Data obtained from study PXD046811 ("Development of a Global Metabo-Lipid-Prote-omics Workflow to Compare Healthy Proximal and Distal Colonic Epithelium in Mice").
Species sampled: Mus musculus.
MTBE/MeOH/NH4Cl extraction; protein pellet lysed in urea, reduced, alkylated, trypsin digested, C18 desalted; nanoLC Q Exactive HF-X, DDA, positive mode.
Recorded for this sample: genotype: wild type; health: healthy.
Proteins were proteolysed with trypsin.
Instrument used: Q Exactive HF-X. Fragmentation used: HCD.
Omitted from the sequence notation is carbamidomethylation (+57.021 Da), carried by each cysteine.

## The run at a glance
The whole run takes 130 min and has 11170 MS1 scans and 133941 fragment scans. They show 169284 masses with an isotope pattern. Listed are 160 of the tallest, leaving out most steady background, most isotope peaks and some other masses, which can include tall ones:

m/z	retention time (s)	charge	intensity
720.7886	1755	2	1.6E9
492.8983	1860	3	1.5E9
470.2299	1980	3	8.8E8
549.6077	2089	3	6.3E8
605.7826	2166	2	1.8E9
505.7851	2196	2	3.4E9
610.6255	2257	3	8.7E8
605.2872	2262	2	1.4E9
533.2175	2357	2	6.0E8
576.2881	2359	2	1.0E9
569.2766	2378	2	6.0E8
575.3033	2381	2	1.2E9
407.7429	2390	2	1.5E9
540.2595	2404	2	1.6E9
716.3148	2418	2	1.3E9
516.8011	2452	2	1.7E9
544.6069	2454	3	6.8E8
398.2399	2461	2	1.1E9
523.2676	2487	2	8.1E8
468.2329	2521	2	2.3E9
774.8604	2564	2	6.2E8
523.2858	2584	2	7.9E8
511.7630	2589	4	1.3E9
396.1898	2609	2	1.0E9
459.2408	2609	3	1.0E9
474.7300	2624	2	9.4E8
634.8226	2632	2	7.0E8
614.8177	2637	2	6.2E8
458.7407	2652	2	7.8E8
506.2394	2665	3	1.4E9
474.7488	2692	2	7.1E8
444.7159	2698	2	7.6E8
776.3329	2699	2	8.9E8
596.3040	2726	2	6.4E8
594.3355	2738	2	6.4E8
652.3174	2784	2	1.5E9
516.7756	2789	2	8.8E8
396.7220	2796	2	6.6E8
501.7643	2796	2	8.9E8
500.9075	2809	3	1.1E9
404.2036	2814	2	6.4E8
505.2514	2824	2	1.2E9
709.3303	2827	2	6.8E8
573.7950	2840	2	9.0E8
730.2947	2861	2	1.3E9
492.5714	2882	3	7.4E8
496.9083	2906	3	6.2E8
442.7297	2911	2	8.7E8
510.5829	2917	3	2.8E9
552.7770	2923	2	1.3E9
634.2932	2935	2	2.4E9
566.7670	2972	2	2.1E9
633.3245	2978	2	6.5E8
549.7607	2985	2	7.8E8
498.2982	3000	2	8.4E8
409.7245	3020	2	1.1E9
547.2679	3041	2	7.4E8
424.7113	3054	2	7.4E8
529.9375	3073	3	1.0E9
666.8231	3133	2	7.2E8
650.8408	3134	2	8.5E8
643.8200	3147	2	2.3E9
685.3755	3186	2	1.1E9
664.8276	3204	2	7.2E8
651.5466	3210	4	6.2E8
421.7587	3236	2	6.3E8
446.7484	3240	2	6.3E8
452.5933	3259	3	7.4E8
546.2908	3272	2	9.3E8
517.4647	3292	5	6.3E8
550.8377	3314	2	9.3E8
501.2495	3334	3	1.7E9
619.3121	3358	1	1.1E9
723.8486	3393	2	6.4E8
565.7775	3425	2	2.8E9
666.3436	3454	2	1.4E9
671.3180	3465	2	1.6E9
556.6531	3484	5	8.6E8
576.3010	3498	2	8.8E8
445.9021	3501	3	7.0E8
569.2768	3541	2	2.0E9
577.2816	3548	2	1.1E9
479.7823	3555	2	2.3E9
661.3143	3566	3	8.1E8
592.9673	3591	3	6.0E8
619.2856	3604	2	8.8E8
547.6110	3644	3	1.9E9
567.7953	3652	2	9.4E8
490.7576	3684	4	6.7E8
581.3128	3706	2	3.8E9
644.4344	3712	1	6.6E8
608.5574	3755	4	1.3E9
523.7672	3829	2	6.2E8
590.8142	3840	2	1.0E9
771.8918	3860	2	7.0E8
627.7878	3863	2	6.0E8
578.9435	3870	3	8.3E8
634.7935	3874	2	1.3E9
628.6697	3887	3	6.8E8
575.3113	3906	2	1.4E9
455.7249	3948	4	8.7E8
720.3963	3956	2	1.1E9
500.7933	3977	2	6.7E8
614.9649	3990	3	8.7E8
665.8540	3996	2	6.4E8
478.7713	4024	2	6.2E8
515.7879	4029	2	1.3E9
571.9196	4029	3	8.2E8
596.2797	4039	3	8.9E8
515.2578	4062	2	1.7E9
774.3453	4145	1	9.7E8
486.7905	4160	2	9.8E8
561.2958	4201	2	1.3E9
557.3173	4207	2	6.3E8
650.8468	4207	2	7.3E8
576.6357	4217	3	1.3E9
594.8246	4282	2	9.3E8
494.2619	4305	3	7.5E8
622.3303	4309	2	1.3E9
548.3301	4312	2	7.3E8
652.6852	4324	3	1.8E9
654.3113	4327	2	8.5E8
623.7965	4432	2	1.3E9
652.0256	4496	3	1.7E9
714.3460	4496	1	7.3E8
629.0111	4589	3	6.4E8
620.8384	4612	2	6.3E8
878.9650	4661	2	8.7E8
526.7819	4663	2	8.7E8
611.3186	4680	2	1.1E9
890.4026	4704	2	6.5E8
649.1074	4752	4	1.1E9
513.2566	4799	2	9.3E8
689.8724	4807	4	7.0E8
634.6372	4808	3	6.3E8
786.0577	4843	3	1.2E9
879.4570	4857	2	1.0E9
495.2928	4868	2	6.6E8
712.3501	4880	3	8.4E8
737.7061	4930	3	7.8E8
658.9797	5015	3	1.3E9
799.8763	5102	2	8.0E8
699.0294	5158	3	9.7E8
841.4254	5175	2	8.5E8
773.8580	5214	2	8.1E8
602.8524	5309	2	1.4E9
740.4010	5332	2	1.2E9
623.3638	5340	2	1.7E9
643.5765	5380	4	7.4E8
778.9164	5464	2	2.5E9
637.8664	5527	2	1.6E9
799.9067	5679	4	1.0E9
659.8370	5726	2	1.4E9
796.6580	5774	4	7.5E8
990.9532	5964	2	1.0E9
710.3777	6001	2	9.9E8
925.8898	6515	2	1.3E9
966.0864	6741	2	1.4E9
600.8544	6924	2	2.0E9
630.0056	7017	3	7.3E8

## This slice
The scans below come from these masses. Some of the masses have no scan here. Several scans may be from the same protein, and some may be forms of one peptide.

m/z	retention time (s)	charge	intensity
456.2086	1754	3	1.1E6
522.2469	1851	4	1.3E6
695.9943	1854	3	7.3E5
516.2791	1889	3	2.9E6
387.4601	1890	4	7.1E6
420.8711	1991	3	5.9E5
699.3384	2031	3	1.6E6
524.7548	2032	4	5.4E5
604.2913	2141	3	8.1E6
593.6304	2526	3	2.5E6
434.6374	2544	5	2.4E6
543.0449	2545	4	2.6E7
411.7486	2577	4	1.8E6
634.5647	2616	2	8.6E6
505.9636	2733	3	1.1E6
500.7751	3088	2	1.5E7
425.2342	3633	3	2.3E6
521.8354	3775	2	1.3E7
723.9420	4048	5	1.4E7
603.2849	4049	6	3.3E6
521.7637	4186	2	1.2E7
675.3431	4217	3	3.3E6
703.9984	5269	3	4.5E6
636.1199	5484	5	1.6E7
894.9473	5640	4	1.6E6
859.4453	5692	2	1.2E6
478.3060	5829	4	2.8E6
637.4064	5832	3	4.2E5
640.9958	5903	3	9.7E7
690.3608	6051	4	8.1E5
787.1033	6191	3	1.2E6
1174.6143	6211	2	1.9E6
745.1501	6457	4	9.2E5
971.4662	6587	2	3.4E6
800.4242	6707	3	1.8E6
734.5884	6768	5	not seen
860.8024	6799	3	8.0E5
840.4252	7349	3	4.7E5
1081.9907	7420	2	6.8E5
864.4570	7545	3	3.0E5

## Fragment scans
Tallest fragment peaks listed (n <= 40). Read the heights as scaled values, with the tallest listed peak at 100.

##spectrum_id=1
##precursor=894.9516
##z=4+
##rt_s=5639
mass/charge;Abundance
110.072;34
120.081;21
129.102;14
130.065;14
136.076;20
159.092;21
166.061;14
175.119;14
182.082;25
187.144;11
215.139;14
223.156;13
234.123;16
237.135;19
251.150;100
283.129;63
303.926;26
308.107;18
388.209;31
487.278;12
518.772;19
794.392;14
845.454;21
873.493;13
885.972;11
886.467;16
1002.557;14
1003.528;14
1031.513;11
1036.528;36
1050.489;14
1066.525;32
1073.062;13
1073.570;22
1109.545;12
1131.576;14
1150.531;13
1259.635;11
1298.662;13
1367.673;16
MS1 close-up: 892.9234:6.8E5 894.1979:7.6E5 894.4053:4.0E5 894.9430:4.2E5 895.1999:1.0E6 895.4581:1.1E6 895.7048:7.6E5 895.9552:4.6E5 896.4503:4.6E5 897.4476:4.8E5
Peptide call: LHHVSSLAWLDEHTLVTTSHDASVKEWTITY (tentative)
From: WD repeat-containing protein 1 (Wdr1, O88342), if the peptide is right
Fragment assignments: {"251.150": "b2", "283.129": "y2", "110.072": "immonium H", "388.209": "b3", "182.082": "y1", "845.454": "b8", "159.092": "immonium W", "136.076": "immonium Y", "237.135": "internal HV", "215.139": "internal TL", "223.156": "a2", "487.278": "b4", "1109.545": "y29(3+)", "187.144": "internal TL-28"}

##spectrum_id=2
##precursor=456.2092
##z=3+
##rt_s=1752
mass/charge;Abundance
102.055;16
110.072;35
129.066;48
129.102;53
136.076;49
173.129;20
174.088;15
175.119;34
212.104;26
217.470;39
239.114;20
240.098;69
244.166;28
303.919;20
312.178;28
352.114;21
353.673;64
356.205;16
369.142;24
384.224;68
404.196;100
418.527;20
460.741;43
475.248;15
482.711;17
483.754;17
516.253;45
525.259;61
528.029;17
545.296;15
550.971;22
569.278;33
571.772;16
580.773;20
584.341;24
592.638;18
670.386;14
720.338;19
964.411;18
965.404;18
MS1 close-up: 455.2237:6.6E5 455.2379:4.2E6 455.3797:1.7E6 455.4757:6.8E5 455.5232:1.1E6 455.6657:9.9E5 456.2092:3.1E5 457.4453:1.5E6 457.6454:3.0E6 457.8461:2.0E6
Peptide call: no peptide assigned

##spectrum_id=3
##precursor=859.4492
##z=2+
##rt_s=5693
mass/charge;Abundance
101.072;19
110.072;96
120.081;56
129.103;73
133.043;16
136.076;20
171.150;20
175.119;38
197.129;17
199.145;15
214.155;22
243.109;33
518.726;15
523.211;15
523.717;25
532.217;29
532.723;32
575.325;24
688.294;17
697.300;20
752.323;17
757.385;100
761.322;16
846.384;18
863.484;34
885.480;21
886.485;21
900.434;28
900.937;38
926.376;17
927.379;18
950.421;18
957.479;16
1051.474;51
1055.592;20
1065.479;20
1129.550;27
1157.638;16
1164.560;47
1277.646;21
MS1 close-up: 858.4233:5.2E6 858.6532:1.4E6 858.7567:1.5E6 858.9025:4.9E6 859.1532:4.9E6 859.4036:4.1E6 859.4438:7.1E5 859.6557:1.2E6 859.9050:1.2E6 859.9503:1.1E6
Peptide call: VVNQLLTEMDGLETR (good)
From: Nuclear valosin-containing protein-like (Nvl, Q9DBY8)
Fragment assignments: {"1051.474": "y9", "1164.560": "y10", "175.119": "y1", "1277.646": "y11", "171.150": "a2", "101.072": "immonium Q", "950.421": "y8", "199.145": "b2"}
Probable second peptide in the scan: EGSSHNWQHITDQIGMFCFTGLKPEQVER/4 at m/z 858.66, with y6 757.385, y7 885.480, b8 926.376, y9 1055.592

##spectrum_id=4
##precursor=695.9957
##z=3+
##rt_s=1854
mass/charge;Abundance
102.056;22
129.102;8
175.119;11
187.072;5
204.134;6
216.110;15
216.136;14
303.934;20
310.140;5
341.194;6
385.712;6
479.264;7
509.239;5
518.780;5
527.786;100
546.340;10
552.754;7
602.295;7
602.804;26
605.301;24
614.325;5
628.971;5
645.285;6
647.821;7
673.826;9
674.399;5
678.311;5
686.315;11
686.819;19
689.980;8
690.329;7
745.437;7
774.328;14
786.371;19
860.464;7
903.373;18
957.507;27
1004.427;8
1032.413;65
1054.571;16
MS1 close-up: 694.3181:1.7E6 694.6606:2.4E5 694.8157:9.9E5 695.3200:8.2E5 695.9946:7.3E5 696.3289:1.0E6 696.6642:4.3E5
Peptide call: RTEEEEEEPPDAQTAAKR (firm)
From: Regulator of G-protein signaling 10 (Rgs10, Q9CQE5)
Fragment assignments: {"527.786": "y10(2+)", "1032.413": "b8", "957.507": "y9", "102.056": "immonium E", "903.373": "b7", "1054.571": "y10", "774.328": "b6", "175.119": "y1", "546.340": "y5", "1004.427": "a8", "689.980": "prec-18(3+)", "479.264": "y9(2+)", "745.437": "y7", "690.329": "prec-17(3+)", "860.464": "y8", "647.821": "y12-18(2+)", "645.285": "b5", "674.399": "y6", "509.239": "internal PPDAQ", "187.072": "internal DA", "518.780": "y10-18(2+)", "310.140": "internal PPD"}

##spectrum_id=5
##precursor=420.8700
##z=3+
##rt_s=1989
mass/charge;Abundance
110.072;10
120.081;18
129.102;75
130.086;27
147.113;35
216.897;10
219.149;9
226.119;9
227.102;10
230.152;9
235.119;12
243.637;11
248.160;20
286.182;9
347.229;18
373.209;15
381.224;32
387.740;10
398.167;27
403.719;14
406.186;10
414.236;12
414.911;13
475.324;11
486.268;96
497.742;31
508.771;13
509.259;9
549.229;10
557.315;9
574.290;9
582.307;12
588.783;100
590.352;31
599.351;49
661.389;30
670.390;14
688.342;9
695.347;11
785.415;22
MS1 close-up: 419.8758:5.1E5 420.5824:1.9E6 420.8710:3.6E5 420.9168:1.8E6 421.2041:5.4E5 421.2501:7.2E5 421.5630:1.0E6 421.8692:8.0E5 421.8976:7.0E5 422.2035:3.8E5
Peptide call: PENGPAAQDPHK (good)
From: 2-oxoglutarate dehydrogenase complex component E1 (Ogdh, Q60597)
Fragment assignments: {"129.102": "y1-18", "147.113": "y1", "381.224": "y3", "398.167": "b4", "130.086": "y1-17", "695.347": "y6", "110.072": "immonium H", "227.102": "b2", "549.229": "b6-17"}

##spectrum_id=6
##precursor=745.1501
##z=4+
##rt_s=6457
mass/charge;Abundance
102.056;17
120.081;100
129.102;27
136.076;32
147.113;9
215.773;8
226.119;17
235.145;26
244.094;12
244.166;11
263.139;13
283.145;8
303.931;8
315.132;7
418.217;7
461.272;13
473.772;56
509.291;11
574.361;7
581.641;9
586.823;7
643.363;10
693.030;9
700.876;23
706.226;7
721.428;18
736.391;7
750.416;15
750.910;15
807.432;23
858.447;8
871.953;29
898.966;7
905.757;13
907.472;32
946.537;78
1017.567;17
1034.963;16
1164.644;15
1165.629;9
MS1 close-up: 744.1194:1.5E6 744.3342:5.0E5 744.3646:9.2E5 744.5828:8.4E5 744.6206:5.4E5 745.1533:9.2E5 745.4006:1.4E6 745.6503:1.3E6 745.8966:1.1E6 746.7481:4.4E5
Peptide call: KAGLSLKDMDLIDVNEAFAPQFLSVQK (firm)
From: 3-ketoacyl-CoA thiolase, mitochondrial (Acaa2, Q8BWT1)
Fragment assignments: {"120.081": "b3-18(2+)", "946.537": "y8", "473.772": "y8(2+)", "907.472": "b17(2+)", "871.953": "b16(2+)", "129.102": "y1-18", "700.876": "b13(2+)", "807.432": "b15(2+)", "721.428": "y6", "102.056": "immonium E", "1017.567": "y9", "226.119": "internal PQ", "750.416": "b14(2+)", "1164.644": "y10", "461.272": "y4", "244.094": "internal NE", "509.291": "y9(2+)", "643.363": "b12(2+)", "147.113": "y1", "581.641": "b16(3+)", "315.132": "internal NEA", "586.823": "b11(2+)", "898.966": "b17-17(2+)", "574.361": "y5"}

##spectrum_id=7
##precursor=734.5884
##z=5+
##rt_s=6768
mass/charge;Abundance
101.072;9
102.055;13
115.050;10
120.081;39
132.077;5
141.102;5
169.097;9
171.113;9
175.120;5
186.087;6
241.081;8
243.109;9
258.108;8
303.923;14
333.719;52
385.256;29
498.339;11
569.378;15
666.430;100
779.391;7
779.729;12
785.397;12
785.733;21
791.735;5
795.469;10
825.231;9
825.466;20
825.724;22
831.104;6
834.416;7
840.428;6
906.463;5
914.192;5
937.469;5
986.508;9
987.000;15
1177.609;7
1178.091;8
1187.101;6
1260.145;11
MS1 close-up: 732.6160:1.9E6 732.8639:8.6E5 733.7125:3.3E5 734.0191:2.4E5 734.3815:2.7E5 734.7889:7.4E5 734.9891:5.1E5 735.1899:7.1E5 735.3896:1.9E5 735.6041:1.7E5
Peptide call: LGFYGLHESDLDKVFHLPTTTFIGGQEPALPLR (good)
From: 2-oxoglutarate dehydrogenase complex component E1 (Ogdh, Q60597)
Fragment assignments: {"666.430": "y6", "333.719": "y6(2+)", "120.081": "immonium F", "385.256": "y3", "569.378": "y5", "102.055": "immonium E", "498.339": "y4", "1260.145": "b22(2+)", "795.469": "y7", "115.050": "internal GG", "986.508": "b17(2+)", "169.097": "internal PA", "101.072": "immonium Q", "243.109": "internal GGQ", "171.113": "b2", "258.108": "internal QE", "1178.091": "b21-17(2+)", "1177.609": "b21-18(2+)", "779.391": "b14-17(2+)", "186.087": "internal GQ", "840.428": "b22(3+)", "175.120": "y1", "141.102": "internal PA-28"}

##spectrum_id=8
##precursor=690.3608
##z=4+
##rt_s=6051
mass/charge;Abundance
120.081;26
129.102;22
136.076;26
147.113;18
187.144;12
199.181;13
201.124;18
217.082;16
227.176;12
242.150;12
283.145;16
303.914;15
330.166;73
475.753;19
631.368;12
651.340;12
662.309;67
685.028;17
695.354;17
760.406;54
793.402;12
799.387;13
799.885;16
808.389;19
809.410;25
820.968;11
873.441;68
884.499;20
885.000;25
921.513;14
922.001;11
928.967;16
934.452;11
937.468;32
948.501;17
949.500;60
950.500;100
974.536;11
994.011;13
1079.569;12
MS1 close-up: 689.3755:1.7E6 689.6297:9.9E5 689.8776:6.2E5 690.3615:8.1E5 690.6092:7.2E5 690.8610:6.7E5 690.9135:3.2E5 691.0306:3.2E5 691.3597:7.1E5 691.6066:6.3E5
Peptide call: TSSNVLGIIQGAVEPDRYVIYGNHR (tentative)
From: Aminopeptidase NAALADL1 (Naaladl1, Q7M758), if the peptide is right
Fragment assignments: {"873.441": "y15(2+)", "937.468": "y16(2+)", "136.076": "immonium Y", "809.410": "y13(2+)", "695.354": "y11(2+)", "994.011": "y17(2+)"}

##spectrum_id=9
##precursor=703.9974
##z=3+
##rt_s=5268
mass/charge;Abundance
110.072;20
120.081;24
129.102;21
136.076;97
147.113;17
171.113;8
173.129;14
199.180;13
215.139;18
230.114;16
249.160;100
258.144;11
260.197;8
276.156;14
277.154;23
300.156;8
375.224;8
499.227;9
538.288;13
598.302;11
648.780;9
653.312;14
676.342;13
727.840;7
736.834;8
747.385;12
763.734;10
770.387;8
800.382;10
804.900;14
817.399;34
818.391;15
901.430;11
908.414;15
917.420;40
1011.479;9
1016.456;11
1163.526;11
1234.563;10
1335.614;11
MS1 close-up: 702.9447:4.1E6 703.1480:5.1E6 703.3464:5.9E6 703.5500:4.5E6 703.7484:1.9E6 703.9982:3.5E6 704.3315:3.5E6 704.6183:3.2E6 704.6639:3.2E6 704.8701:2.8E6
Peptide call: IYPTYHTAFDTFDYVEK (firm)
From: Aminopeptidase NAALADL1 (Naaladl1, Q7M758)
Fragment assignments: {"249.160": "a2", "136.076": "immonium Y", "917.420": "y15(2+)", "120.081": "immonium F", "277.154": "b2", "129.102": "y1-18", "110.072": "immonium H", "147.113": "y1", "908.414": "y15-18(2+)", "276.156": "y2", "653.312": "y5", "538.288": "y4", "1335.614": "y11", "901.430": "y7", "258.144": "y2-18", "1016.456": "y8", "1163.526": "y9", "1234.563": "y10", "800.382": "y6", "499.227": "internal PTYH", "375.224": "y3", "736.834": "y12(2+)", "727.840": "y12-18(2+)"}

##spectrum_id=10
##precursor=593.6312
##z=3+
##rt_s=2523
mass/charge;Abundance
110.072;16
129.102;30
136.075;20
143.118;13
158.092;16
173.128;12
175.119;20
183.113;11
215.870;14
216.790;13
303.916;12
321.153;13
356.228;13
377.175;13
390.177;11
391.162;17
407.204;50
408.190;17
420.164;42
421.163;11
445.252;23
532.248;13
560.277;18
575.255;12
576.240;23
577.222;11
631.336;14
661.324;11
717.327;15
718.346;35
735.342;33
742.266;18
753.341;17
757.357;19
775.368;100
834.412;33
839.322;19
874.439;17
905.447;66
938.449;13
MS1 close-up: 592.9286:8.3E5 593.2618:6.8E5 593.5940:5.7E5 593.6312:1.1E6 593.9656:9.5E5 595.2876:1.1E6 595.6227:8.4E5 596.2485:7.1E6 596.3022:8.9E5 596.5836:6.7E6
Peptide call: AVHPGGDTVAVGGTDGNVR (firm)
From: WD repeat-containing protein 1 (Wdr1, O88342)
Fragment assignments: {"775.368": "y8", "905.447": "b10", "718.346": "y7", "834.412": "b9", "735.342": "b8", "445.252": "y4", "175.119": "y1", "757.357": "y8-18", "560.277": "y5", "874.439": "y9", "158.092": "y1-17", "110.072": "immonium H", "717.327": "b8-18", "143.118": "a2", "661.324": "y6"}

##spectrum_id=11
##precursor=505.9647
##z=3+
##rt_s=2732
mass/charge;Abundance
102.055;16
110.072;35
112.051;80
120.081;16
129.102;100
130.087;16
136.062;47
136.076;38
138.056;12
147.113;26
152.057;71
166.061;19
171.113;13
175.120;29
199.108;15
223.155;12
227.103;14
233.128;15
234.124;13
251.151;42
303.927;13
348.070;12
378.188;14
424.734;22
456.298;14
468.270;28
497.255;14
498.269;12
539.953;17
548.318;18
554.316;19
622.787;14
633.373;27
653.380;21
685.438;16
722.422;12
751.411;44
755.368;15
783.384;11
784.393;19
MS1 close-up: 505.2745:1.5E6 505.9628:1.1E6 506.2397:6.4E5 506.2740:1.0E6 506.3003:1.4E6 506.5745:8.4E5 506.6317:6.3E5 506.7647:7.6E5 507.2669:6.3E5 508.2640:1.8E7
Peptide call: LHAVVETLVNHRK (good)
From: Sorting nexin-1 (Snx1, Q9WV80)
Fragment assignments: {"129.102": "y1-18", "251.151": "b2", "110.072": "immonium H", "468.270": "y12(3+)", "633.373": "y11(2+)", "147.113": "y1", "653.380": "y5", "554.316": "y4", "548.318": "y9(2+)", "130.087": "y1-17", "102.055": "immonium E", "223.155": "a2"}

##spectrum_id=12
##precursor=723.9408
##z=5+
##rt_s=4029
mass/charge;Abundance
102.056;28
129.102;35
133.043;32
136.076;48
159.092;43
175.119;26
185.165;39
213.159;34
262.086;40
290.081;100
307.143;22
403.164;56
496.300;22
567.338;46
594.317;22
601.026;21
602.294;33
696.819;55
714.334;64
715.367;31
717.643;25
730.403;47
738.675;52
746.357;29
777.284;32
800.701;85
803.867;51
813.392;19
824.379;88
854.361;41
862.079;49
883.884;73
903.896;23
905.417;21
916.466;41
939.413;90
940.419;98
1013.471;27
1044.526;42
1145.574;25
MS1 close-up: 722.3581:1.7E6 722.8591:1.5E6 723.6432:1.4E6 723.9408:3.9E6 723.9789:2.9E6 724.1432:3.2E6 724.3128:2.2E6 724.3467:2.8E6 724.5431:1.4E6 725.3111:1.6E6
Peptide call: EAQKYPNAELAWCQEEHKNQGYYDYVKPR via the M+1 peak (speculative); EAQKYPNAELAWCQEEHKN(deam)QGYYDYVKPR (speculative)
From: 2-oxoglutarate dehydrogenase complex component E1 (Ogdh, Q60597), if the peptide is right
Fragment assignments under the best match: {"824.379": "y19(3+)", "800.701": "y18(3+)", "738.675": "y17(3+)", "862.079": "y20(3+)", "136.076": "immonium Y", "159.092": "immonium W", "602.294": "b5-18", "133.043": "immonium C(cam)", "102.056": "a1", "1013.471": "b9-18", "175.119": "y1", "813.392": "b7-18"}

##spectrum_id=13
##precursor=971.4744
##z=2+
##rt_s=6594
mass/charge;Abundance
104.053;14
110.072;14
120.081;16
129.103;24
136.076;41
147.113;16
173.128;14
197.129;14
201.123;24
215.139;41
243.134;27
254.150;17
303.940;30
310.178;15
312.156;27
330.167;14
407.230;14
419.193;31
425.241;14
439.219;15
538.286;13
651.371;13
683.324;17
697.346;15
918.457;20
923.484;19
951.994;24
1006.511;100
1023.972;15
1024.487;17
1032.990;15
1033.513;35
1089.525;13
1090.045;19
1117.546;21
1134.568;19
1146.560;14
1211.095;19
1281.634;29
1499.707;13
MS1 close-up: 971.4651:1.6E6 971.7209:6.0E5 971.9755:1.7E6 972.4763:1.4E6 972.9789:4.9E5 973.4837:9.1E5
Peptide call: EISLW(diox)FQPEELVEYK (good)
From: Nucleoside diphosphate kinase A (Nme1, P15532)
Fragment assignments: {"1006.511": "y8", "136.076": "immonium Y", "215.139": "a2", "419.193": "internal SLW(diox)", "1281.634": "y10", "312.156": "b3-18", "243.134": "b2", "201.123": "internal IS", "129.103": "y1-18", "1117.546": "y9-17", "1134.568": "y9", "147.113": "y1", "120.081": "immonium F", "439.219": "y3", "310.178": "y2", "173.128": "internal IS-28", "425.241": "b4-18", "330.167": "b3", "538.286": "y4", "651.371": "y5", "1499.707": "y11"}

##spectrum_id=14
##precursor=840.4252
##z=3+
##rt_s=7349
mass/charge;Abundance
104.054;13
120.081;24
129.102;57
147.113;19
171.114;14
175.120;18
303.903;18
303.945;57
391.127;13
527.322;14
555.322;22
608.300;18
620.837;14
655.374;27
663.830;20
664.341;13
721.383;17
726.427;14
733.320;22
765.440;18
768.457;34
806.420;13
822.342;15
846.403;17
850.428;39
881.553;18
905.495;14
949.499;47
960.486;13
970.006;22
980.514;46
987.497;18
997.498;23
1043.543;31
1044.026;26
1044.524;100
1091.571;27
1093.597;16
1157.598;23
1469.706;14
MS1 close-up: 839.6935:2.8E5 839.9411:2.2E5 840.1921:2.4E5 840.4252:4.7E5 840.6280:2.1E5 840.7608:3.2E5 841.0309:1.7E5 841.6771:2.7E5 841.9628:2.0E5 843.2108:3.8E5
Peptide call: KAPQETLN(deam)GGITDMLVELANFEK (fair)
From: DNA polymerase beta (Polb, Q8K409), if the peptide is right
Fragment assignments: {"129.102": "y1-18", "949.499": "y8", "850.428": "y7", "120.081": "immonium F", "997.498": "b10", "663.830": "b13(2+)", "147.113": "y1", "608.300": "y5", "721.383": "y6", "104.054": "immonium M"}

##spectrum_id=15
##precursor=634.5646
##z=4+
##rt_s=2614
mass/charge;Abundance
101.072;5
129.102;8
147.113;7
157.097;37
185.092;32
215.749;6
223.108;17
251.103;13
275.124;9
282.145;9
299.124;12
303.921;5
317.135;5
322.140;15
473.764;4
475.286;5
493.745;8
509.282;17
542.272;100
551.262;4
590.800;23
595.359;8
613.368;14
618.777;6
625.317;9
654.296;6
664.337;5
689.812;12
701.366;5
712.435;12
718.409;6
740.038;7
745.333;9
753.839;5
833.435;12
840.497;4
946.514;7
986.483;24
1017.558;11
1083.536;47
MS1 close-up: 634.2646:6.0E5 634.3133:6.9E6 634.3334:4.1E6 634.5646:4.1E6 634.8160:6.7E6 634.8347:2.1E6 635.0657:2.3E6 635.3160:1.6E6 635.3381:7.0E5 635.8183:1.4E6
Peptide call: no reliable match
Part of the spectrum fits: SYALDKDVASAK/2 at m/z 634.33, with y1 147.113, b2 251.103, b3 322.140, y5 475.286, y7 718.409, y8 833.435, y9 946.514, y10 1017.558

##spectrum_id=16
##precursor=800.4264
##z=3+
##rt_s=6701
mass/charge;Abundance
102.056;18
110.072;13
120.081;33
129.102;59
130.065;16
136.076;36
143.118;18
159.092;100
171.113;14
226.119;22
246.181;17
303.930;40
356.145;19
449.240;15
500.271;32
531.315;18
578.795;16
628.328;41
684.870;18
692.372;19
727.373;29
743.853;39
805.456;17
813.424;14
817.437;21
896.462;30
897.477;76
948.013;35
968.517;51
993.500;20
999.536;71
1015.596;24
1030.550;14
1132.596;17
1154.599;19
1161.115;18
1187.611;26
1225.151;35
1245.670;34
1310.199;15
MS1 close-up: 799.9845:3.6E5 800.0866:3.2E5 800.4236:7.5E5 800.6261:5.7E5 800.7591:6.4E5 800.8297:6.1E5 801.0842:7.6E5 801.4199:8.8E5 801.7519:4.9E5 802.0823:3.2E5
Peptide call: FGLDLKLEDTLWAGLTDQHVK (good)
From: 3-ketoacyl-CoA thiolase, mitochondrial (Acaa2, Q8BWT1)
Fragment assignments: {"159.092": "immonium W", "897.477": "y8", "129.102": "y1-18", "968.517": "y9", "1245.670": "b11", "120.081": "immonium F", "727.373": "y6", "1154.599": "y10", "102.056": "immonium E", "684.870": "y12(2+)", "1132.596": "b10", "246.181": "y2", "449.240": "y8(2+)", "110.072": "immonium H"}

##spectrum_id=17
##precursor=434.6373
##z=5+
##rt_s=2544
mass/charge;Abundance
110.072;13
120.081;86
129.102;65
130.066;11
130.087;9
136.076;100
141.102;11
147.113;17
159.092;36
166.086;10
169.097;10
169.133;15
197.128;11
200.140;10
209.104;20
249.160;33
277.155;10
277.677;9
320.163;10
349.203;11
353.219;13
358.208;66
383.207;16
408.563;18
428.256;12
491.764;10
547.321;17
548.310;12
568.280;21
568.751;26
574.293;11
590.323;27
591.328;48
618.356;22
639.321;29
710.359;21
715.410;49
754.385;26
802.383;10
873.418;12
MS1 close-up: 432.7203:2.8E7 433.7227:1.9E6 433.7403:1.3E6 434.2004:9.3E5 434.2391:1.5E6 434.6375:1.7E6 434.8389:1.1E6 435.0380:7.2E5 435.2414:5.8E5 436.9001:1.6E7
Peptide call: AKPVWYAGRDPAAAPATGNKK (good)
From: 2-oxoglutarate dehydrogenase complex component E1 (Ogdh, Q60597)
Fragment assignments: {"136.076": "immonium Y", "358.208": "y7(2+)", "129.102": "y1-18", "715.410": "y7", "159.092": "immonium W", "618.356": "y6", "147.113": "y1", "547.321": "y5", "383.207": "internal PVW", "349.203": "y7-18(2+)", "200.140": "b2", "130.087": "y1-17"}

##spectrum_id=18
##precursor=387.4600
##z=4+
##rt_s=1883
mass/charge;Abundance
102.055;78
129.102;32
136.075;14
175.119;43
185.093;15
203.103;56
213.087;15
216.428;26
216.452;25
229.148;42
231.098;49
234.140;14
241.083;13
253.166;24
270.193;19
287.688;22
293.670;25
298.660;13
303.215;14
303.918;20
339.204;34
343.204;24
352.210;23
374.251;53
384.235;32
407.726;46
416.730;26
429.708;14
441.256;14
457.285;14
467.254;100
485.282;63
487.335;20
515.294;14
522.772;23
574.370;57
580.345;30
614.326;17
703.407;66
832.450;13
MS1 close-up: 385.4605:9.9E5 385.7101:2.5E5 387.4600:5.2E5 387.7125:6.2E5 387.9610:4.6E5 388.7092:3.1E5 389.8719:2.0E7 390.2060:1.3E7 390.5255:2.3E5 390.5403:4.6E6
Peptide call: LRNTETEESLAKR (firm)
From: Guanylate kinase (Guk1, Q64520)
Fragment assignments: {"467.254": "y8(2+)", "102.055": "immonium E", "703.407": "y6", "485.282": "b4", "574.370": "y5", "203.103": "internal TE-28", "374.251": "y3", "231.098": "internal TE", "407.726": "y7-18(2+)", "175.119": "y1", "384.235": "b3", "416.730": "y7(2+)", "253.166": "b2-17", "343.204": "y6-18(2+)", "522.772": "y9-18(2+)", "352.210": "y6(2+)", "287.688": "y5(2+)", "487.335": "y4", "270.193": "b2", "614.326": "b5", "213.087": "internal TE-18", "303.215": "y2", "234.140": "b4-18(2+)", "457.285": "a4", "832.450": "y7", "298.660": "b5-18(2+)"}

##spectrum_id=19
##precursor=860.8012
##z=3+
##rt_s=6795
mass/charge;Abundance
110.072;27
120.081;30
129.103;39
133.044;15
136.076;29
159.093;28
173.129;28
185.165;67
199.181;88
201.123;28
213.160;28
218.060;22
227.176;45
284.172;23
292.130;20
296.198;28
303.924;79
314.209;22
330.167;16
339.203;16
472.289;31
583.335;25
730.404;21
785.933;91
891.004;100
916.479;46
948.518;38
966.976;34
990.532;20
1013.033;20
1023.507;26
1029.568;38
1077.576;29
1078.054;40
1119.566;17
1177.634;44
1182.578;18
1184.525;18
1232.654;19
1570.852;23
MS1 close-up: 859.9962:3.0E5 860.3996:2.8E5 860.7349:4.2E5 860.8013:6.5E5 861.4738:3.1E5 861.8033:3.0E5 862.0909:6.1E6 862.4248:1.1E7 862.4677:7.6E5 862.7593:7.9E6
Peptide call: IISIEEDPLPQLLEGGFEKPLSR (firm)
From: EF-hand calcium-binding domain-containing protein 4B (Cracr2a, Q3UP38)
Fragment assignments: {"891.004": "y16(2+)", "785.933": "y14(2+)", "199.181": "a2", "916.479": "y8-17", "227.176": "b2", "1177.634": "y21(2+)", "948.518": "y17(2+)", "472.289": "y4", "120.081": "immonium F", "1077.576": "y19(2+)", "201.123": "internal IS", "173.129": "internal IS-28", "296.198": "b3-18", "1570.852": "y14", "314.209": "b3", "1013.033": "y18(2+)", "990.532": "y9", "1232.654": "y11", "1119.566": "y10", "330.167": "internal SIE", "339.203": "internal LPQ"}

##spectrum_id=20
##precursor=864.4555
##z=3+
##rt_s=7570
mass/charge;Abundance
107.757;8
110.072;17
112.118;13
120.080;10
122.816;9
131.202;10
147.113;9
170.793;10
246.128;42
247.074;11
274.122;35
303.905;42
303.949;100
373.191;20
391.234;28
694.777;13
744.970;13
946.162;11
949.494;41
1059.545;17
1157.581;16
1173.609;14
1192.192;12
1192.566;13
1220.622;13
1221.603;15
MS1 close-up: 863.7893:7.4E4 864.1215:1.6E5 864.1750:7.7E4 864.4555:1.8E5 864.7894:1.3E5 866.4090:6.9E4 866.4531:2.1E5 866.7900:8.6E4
Peptide call: unassigned

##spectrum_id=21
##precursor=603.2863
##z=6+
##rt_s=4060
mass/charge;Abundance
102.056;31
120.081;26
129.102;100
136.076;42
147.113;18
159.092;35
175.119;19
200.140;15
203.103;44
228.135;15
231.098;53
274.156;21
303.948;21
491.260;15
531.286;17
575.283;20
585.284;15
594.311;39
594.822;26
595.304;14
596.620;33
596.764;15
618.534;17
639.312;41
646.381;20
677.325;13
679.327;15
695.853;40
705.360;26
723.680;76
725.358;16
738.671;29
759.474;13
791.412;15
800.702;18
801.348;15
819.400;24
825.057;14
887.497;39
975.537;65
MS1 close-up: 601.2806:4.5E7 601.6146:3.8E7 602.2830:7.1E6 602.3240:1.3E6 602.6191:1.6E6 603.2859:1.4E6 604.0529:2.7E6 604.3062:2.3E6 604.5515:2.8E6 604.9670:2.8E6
Peptide call: EAQKYPNAELAWCQEEHKNQGYYDYVKPR (tentative)
From: 2-oxoglutarate dehydrogenase complex component E1 (Ogdh, Q60597), if the peptide is right
Fragment assignments: {"136.076": "immonium Y", "159.092": "immonium W", "102.056": "a1", "738.671": "y17(3+)", "175.119": "y1", "800.702": "y18(3+)"}

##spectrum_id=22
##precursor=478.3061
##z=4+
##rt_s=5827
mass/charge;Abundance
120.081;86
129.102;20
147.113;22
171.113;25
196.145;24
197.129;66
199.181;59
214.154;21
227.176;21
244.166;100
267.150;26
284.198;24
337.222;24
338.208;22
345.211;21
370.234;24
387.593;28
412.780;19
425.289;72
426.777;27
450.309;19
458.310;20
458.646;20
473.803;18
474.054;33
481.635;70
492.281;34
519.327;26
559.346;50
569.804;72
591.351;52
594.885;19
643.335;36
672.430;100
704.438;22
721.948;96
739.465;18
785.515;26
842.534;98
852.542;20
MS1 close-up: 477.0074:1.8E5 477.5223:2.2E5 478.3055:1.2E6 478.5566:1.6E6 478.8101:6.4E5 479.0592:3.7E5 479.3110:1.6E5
Peptide call: QILLPFRKPLIVFTPK (firm)
From: 2-oxoglutarate dehydrogenase complex component E1 (Ogdh, Q60597)
Fragment assignments: {"244.166": "y2", "721.948": "y12(2+)", "120.081": "immonium F", "481.635": "y12(3+)", "199.181": "internal IL-28", "591.351": "y5", "492.281": "y4", "474.054": "prec-17(4+)", "519.327": "y13(3+)", "337.222": "b3-18", "338.208": "b3-17", "704.438": "y6", "147.113": "y1", "227.176": "internal IL", "214.154": "a2", "345.211": "y3", "129.102": "y1-18", "450.309": "b4-18", "594.885": "b10-18(2+)", "473.803": "prec-18(4+)", "739.465": "internal PFRKPL"}
Probable second peptide in the scan: LGILDVVVK/2 at m/z 478.31, with b2 171.113, b3 284.198, y5 559.346, y6 672.430, y7 785.515, y8 842.534

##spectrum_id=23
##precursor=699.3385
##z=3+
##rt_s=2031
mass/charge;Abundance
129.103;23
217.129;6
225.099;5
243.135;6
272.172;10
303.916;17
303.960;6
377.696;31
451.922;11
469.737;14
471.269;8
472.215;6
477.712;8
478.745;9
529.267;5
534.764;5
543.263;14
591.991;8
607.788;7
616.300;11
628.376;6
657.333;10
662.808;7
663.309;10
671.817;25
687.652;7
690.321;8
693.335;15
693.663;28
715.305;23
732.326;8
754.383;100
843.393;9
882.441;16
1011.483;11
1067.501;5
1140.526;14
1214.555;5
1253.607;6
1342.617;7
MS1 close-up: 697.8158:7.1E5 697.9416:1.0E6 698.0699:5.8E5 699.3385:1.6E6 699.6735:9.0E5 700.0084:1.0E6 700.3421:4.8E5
Peptide call: ERADNEKLEEQPGEQAPR (firm)
From: Hepatoma-derived growth factor-related protein 2 (Hdgfl2, Q3UMU9)
Fragment assignments: {"754.383": "y7", "377.696": "y7(2+)", "693.663": "prec-17(3+)", "671.817": "b11(2+)", "715.305": "b6", "882.441": "y8", "693.335": "prec-18(3+)", "469.737": "b8-18(2+)", "1140.526": "y10", "543.263": "b9(2+)", "1011.483": "y9", "657.333": "y6", "663.309": "b11-17(2+)", "272.172": "y2", "478.745": "b8(2+)", "843.393": "b7", "471.269": "y4", "662.808": "b11-18(2+)", "1342.617": "b11", "607.788": "b10(2+)", "472.215": "b4", "243.135": "internal LE", "1253.607": "y11", "1067.501": "b9-18", "1214.555": "b10"}

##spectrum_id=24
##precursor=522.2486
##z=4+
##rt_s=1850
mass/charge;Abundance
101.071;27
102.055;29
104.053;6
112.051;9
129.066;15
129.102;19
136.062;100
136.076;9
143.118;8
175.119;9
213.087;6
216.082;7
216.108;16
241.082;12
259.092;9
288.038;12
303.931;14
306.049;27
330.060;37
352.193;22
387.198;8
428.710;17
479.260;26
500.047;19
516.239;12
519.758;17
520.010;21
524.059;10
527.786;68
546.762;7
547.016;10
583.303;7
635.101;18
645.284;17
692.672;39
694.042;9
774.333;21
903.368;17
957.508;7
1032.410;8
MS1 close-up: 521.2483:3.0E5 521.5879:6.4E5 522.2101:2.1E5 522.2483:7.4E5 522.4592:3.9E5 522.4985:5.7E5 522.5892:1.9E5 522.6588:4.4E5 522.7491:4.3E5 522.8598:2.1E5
Same neutral mass as scan 4, at another charge and at about the same time. The peaks in common include that scan's b5, b6, b7, b8, y1, y9, y9(2+) and y10(2+).
Peptide call: RTEEEEEEPPDAQTAAKR (good)
From: Regulator of G-protein signaling 10 (Rgs10, Q9CQE5)
Fragment assignments: {"527.786": "y10(2+)", "102.055": "immonium E", "101.071": "immonium Q", "479.260": "y9(2+)", "352.193": "y10(3+)", "774.333": "b6", "645.284": "b5", "903.368": "b7", "516.239": "b4", "175.119": "y1", "387.198": "b3", "1032.410": "b8", "583.303": "y11-18(2+)", "957.508": "y9"}

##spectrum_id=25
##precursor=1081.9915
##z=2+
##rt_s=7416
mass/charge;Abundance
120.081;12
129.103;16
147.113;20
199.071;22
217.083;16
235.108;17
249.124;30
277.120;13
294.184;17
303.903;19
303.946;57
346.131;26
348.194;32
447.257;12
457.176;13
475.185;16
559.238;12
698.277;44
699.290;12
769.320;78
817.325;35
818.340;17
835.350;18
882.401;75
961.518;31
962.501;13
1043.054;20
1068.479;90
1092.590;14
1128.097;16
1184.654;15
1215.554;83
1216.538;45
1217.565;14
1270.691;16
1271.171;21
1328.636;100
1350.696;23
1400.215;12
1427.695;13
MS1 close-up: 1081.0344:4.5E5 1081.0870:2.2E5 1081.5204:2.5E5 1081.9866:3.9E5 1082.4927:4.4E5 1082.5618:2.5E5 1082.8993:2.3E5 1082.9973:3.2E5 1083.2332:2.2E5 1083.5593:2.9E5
Peptide call: EFSEENVLFWLACEDFK (firm)
From: Regulator of G-protein signaling 10 (Rgs10, Q9CQE5)
Fragment assignments: {"1328.636": "y10", "1068.479": "y8", "1215.554": "y9", "769.320": "y6", "882.401": "y7", "698.277": "y5", "817.325": "b7-18", "249.124": "a2", "199.071": "internal SE-18", "147.113": "y1", "835.350": "b7", "235.108": "internal FS", "294.184": "y2", "475.185": "b4-18", "217.083": "internal SE", "129.103": "y1-18", "277.120": "b2", "1427.695": "y11", "120.081": "immonium F"}

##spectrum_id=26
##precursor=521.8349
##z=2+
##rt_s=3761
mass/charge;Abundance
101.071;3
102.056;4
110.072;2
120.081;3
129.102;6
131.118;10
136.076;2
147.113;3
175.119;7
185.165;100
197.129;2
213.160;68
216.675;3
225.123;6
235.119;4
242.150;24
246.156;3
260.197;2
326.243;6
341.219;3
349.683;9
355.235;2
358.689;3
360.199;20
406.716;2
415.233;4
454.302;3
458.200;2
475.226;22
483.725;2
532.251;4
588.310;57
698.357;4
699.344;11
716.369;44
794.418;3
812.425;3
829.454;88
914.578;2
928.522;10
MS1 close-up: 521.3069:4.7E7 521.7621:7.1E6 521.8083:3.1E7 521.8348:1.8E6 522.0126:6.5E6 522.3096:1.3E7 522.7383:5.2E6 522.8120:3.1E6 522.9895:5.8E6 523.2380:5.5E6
Peptide call: KPLIVFTPK (tentative)
From: 2-oxoglutarate dehydrogenase complex component E1 (Ogdh, Q60597), if the peptide is right
Fragment assignments: {"129.102": "y1-18", "341.219": "b6-17(2+)", "120.081": "immonium F", "147.113": "y1", "914.578": "y8"}
Probable second peptide in the scan: IVLQIDNAR/2 at m/z 521.31, with y1 175.119, b2 213.160, y2 246.156, b3 326.243, y3 360.199, b4 454.302, y4 475.226, y5 588.310, y6 716.369, y7 829.454, y8 928.522

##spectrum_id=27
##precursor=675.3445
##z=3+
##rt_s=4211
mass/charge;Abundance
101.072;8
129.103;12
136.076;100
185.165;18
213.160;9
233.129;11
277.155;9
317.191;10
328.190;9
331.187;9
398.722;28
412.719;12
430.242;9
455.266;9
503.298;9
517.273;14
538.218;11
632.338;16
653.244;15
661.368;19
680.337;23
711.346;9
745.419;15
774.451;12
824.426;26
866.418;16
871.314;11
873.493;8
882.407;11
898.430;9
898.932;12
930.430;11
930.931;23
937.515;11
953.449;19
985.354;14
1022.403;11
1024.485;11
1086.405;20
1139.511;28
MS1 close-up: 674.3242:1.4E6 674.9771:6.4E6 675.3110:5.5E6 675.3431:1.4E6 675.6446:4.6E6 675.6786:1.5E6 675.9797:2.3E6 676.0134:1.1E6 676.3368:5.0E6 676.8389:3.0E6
Peptide call: TSHQLQEAQQQLESLQR (good)
From: EF-hand calcium-binding domain-containing protein 4B (Cracr2a, Q3UP38)
Fragment assignments: {"632.338": "y5", "745.419": "y6", "503.298": "y4", "101.072": "immonium Q", "873.493": "y7"}
Probable second peptide in the scan: VLDASWYSPGTR/2 at m/z 676.34, with b2 213.160, y4 430.242, y5 517.273, y6 680.337, y7 866.418, y8 953.449, y9 1024.485, y10 1139.511

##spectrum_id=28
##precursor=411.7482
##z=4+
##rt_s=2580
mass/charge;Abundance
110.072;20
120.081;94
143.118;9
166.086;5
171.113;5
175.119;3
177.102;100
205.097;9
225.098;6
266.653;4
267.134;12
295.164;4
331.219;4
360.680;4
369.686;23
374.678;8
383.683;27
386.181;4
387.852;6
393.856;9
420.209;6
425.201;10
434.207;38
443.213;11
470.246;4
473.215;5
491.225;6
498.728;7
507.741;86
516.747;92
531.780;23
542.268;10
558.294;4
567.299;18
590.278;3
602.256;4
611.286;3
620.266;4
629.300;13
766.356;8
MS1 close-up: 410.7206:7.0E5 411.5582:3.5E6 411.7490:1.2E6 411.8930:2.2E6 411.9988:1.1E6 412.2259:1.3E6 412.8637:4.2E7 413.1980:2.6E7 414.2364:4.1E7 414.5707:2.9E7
Peptide call: KLHAVVETLVNHRK (tentative)
From: Sorting nexin-1 (Snx1, Q9WV80), if the peptide is right
Fragment assignments: {"110.072": "immonium H"}

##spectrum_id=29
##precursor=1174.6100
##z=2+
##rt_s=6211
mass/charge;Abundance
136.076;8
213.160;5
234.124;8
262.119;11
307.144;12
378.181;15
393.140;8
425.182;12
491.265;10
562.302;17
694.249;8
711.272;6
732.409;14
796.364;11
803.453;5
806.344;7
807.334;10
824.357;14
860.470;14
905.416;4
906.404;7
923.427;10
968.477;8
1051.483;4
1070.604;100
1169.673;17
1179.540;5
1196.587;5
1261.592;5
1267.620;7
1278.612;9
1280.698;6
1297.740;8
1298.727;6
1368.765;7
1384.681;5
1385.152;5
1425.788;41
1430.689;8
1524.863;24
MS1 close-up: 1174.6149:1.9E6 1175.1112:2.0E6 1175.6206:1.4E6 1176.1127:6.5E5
Peptide call: NFYGGN(deam)GIVGAQVPLGAGIALACK (good)
From: Pyruvate dehydrogenase E1 component subunit alpha, somatic form, mitochondrial (Pdha1, P35486)
Fragment assignments: {"1070.604": "y11", "1425.788": "y15", "1524.863": "y16", "1169.673": "y12", "562.302": "y5", "378.181": "y3", "732.409": "y7", "860.470": "y9", "824.357": "b8", "307.144": "y2", "425.182": "b3", "262.119": "b2", "796.364": "a8", "491.265": "y4", "807.334": "b8-17", "923.427": "b9", "1278.612": "b13", "234.124": "a2", "1297.740": "y13", "136.076": "immonium Y", "694.249": "b7-17", "393.140": "internal YGGN(deam)", "906.404": "b9-17", "806.344": "b8-18", "1368.765": "y14", "711.272": "b7", "1280.698": "y13-17", "1179.540": "b12", "803.453": "y8", "213.160": "internal IV", "1261.592": "b13-17", "905.416": "b9-18", "1051.483": "b11"}

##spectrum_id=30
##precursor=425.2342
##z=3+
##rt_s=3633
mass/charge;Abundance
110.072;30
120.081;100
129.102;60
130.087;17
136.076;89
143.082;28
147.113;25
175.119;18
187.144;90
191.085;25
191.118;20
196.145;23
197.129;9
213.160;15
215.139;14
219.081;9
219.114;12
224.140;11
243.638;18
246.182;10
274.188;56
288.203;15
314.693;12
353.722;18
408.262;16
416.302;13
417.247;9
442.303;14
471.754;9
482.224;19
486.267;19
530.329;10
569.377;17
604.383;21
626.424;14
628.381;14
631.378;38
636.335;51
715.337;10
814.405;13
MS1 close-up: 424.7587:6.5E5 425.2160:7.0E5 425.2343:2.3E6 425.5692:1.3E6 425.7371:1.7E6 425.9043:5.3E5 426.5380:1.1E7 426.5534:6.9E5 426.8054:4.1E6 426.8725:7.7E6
Peptide call: FALKVDNPDVR (firm)
From: Hepatoma-derived growth factor-related protein 2 (Hdgfl2, Q3UMU9)
Fragment assignments: {"120.081": "immonium F", "274.188": "y2", "191.118": "a2", "486.267": "y4", "243.638": "y4(2+)", "175.119": "y1", "814.405": "y7", "219.114": "b2", "715.337": "y6", "471.754": "y8(2+)"}

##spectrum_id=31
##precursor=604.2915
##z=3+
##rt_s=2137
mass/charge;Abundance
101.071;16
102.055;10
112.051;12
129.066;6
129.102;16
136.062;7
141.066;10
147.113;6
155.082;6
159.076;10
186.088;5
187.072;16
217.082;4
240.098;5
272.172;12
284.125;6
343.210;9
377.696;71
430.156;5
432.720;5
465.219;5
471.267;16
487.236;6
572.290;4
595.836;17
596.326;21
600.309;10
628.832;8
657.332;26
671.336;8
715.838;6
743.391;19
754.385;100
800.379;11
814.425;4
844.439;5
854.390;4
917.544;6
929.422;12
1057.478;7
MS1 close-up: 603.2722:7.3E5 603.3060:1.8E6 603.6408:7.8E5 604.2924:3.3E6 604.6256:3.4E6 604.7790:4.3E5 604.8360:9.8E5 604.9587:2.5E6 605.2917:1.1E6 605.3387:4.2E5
Compared with scan 23, the neutral mass is about 285.14 Da lighter. The peaks in common include scan 23's y2, y4, y6, y7 and y7(2+). Moved by the same mass, divided by the ion's charge: scan 23's b4 to 187.072 (b2 here), b6 to 430.156 (b4 here), b10 to 929.422 (b8 here), b10(2+) to 465.219 (b8(2+) here), b11 to 1057.478 (b9 here).
Peptide call: ADNEKLEEQPGEQAPR (firm)
From: Hepatoma-derived growth factor-related protein 2 (Hdgfl2, Q3UMU9)
Fragment assignments: {"754.385": "y7", "377.696": "y7(2+)", "657.332": "y6", "471.267": "y4", "101.071": "immonium Q", "187.072": "b2", "929.422": "b8", "272.172": "y2", "800.379": "b7", "159.076": "a2", "102.055": "immonium E", "600.309": "y5", "343.210": "y3", "671.336": "b6", "1057.478": "b9", "155.082": "internal PG", "284.125": "internal PGE", "465.219": "b8(2+)", "432.720": "y8-18(2+)", "430.156": "b4"}

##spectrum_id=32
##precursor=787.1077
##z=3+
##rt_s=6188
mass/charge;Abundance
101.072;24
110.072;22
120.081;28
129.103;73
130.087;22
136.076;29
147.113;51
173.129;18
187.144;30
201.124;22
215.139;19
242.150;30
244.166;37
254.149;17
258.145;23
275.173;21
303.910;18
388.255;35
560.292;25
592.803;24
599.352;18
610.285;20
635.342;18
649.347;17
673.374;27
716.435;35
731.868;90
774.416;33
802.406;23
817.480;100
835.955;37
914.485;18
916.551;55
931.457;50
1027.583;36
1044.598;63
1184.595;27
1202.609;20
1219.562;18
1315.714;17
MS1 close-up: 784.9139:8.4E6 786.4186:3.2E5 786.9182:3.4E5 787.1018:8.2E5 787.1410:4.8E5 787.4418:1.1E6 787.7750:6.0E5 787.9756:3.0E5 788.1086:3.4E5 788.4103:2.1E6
Peptide call: KCLSALEELGTLQVTSQILQK (good)
From: Hepatoma-derived growth factor-related protein 2 (Hdgfl2, Q3UMU9)
Fragment assignments: {"817.480": "y7", "129.103": "y1-18", "1044.598": "y9", "916.551": "y8", "147.113": "y1", "931.457": "b8", "1027.583": "y9-17", "388.255": "y3", "716.435": "y6", "774.416": "a7", "242.150": "internal LQ", "187.144": "internal TL-28", "1184.595": "b11-18", "673.374": "b6", "560.292": "b5", "101.072": "immonium Q", "592.803": "b11-18(2+)", "802.406": "b7", "258.145": "y2-17", "130.087": "y1-17", "201.124": "internal LS", "275.173": "y2", "1202.609": "b11", "215.139": "internal TL", "173.129": "internal LS-28", "1315.714": "b12", "649.347": "b12-18(2+)"}

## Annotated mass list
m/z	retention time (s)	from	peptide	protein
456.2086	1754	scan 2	no label	-
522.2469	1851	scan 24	RTEEEEEEPPDAQTAAKR	Rgs10
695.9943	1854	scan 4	RTEEEEEEPPDAQTAAKR	Rgs10
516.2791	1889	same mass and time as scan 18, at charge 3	LRNTETEESLAKR	Guk1
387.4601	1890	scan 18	LRNTETEESLAKR	Guk1
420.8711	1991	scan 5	PENGPAAQDPHK	Ogdh
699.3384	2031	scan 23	ERADNEKLEEQPGEQAPR	Hdgfl2
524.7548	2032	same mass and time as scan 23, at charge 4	ERADNEKLEEQPGEQAPR	Hdgfl2
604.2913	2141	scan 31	ADNEKLEEQPGEQAPR	Hdgfl2
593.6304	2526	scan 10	AVHPGGDTVAVGGTDGNVR	Wdr1
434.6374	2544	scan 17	AKPVWYAGRDPAAAPATGNKK	Ogdh
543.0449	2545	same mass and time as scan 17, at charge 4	AKPVWYAGRDPAAAPATGNKK	Ogdh
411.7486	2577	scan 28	KLHAVVETLVNHRK (only a guess)	Snx1, if the peptide is right
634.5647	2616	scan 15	no label	-
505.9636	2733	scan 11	LHAVVETLVNHRK	Snx1
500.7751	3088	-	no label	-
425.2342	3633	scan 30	FALKVDNPDVR	Hdgfl2
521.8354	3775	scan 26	KPLIVFTPK (uncertain)	Ogdh, if the peptide is right
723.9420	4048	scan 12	EAQKYPNAELAWCQEEHKNQGYYDYVKPR via the M+1 peak (only a guess)	Ogdh, if the peptide is right
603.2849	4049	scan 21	EAQKYPNAELAWCQEEHKNQGYYDYVKPR (only a guess)	Ogdh, if the peptide is right
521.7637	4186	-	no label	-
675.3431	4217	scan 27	TSHQLQEAQQQLESLQR	Cracr2a
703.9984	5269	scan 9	IYPTYHTAFDTFDYVEK	Naaladl1
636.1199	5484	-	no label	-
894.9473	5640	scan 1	LHHVSSLAWLDEHTLVTTSHDASVKEWTITY (uncertain)	Wdr1, if the peptide is right
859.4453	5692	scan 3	VVNQLLTEMDGLETR	Nvl
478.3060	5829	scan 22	QILLPFRKPLIVFTPK	Ogdh
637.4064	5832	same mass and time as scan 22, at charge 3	QILLPFRKPLIVFTPK	Ogdh
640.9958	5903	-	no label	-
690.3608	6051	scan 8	TSSNVLGIIQGAVEPDRYVIYGNHR (uncertain)	Naaladl1, if the peptide is right
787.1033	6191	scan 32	KCLSALEELGTLQVTSQILQK	Hdgfl2
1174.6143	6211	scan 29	NFYGGN(deam)GIVGAQVPLGAGIALACK	Pdha1
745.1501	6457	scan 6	KAGLSLKDMDLIDVNEAFAPQFLSVQK	Acaa2
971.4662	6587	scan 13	EISLW(diox)FQPEELVEYK	Nme1
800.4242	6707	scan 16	FGLDLKLEDTLWAGLTDQHVK	Acaa2
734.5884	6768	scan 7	LGFYGLHESDLDKVFHLPTTTFIGGQEPALPLR	Ogdh
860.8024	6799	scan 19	IISIEEDPLPQLLEGGFEKPLSR	Cracr2a
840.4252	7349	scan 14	KAPQETLN(deam)GGITDMLVELANFEK (uncertain)	Polb, if the peptide is right
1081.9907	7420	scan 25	EFSEENVLFWLACEDFK	Rgs10
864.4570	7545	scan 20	no label	-

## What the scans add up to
- Scans 4, 24 and 25: 2 peptides of Regulator of G-protein signaling 10 (Rgs10, Q9CQE5). These scans cover residues 62-78 and 157-174 of its 181 residues.
- Scans 5, 7, 17 and 22: 4 peptides of 2-oxoglutarate dehydrogenase complex component E1 (Ogdh, Q60597). These scans cover residues 172-204, 845-860, 886-897 and 980-1000 of its 1023 residues. Scans 12, 21 and 26 may belong here too.
- Scans 6 and 16: 2 peptides of 3-ketoacyl-CoA thiolase, mitochondrial (Acaa2, Q8BWT1). These scans cover residues 138-158 and 306-332 of its 397 residues.
- Scans 19 and 27: 2 peptides of EF-hand calcium-binding domain-containing protein 4B (Cracr2a, Q3UP38). These scans cover residues 316-332 and 466-488 of its 726 residues.
- Scans 23, 30, 31 and 32: 4 peptides of Hepatoma-derived growth factor-related protein 2 (Hdgfl2, Q3UMU9). These scans cover residues 480-511 and 565-582 of its 669 residues.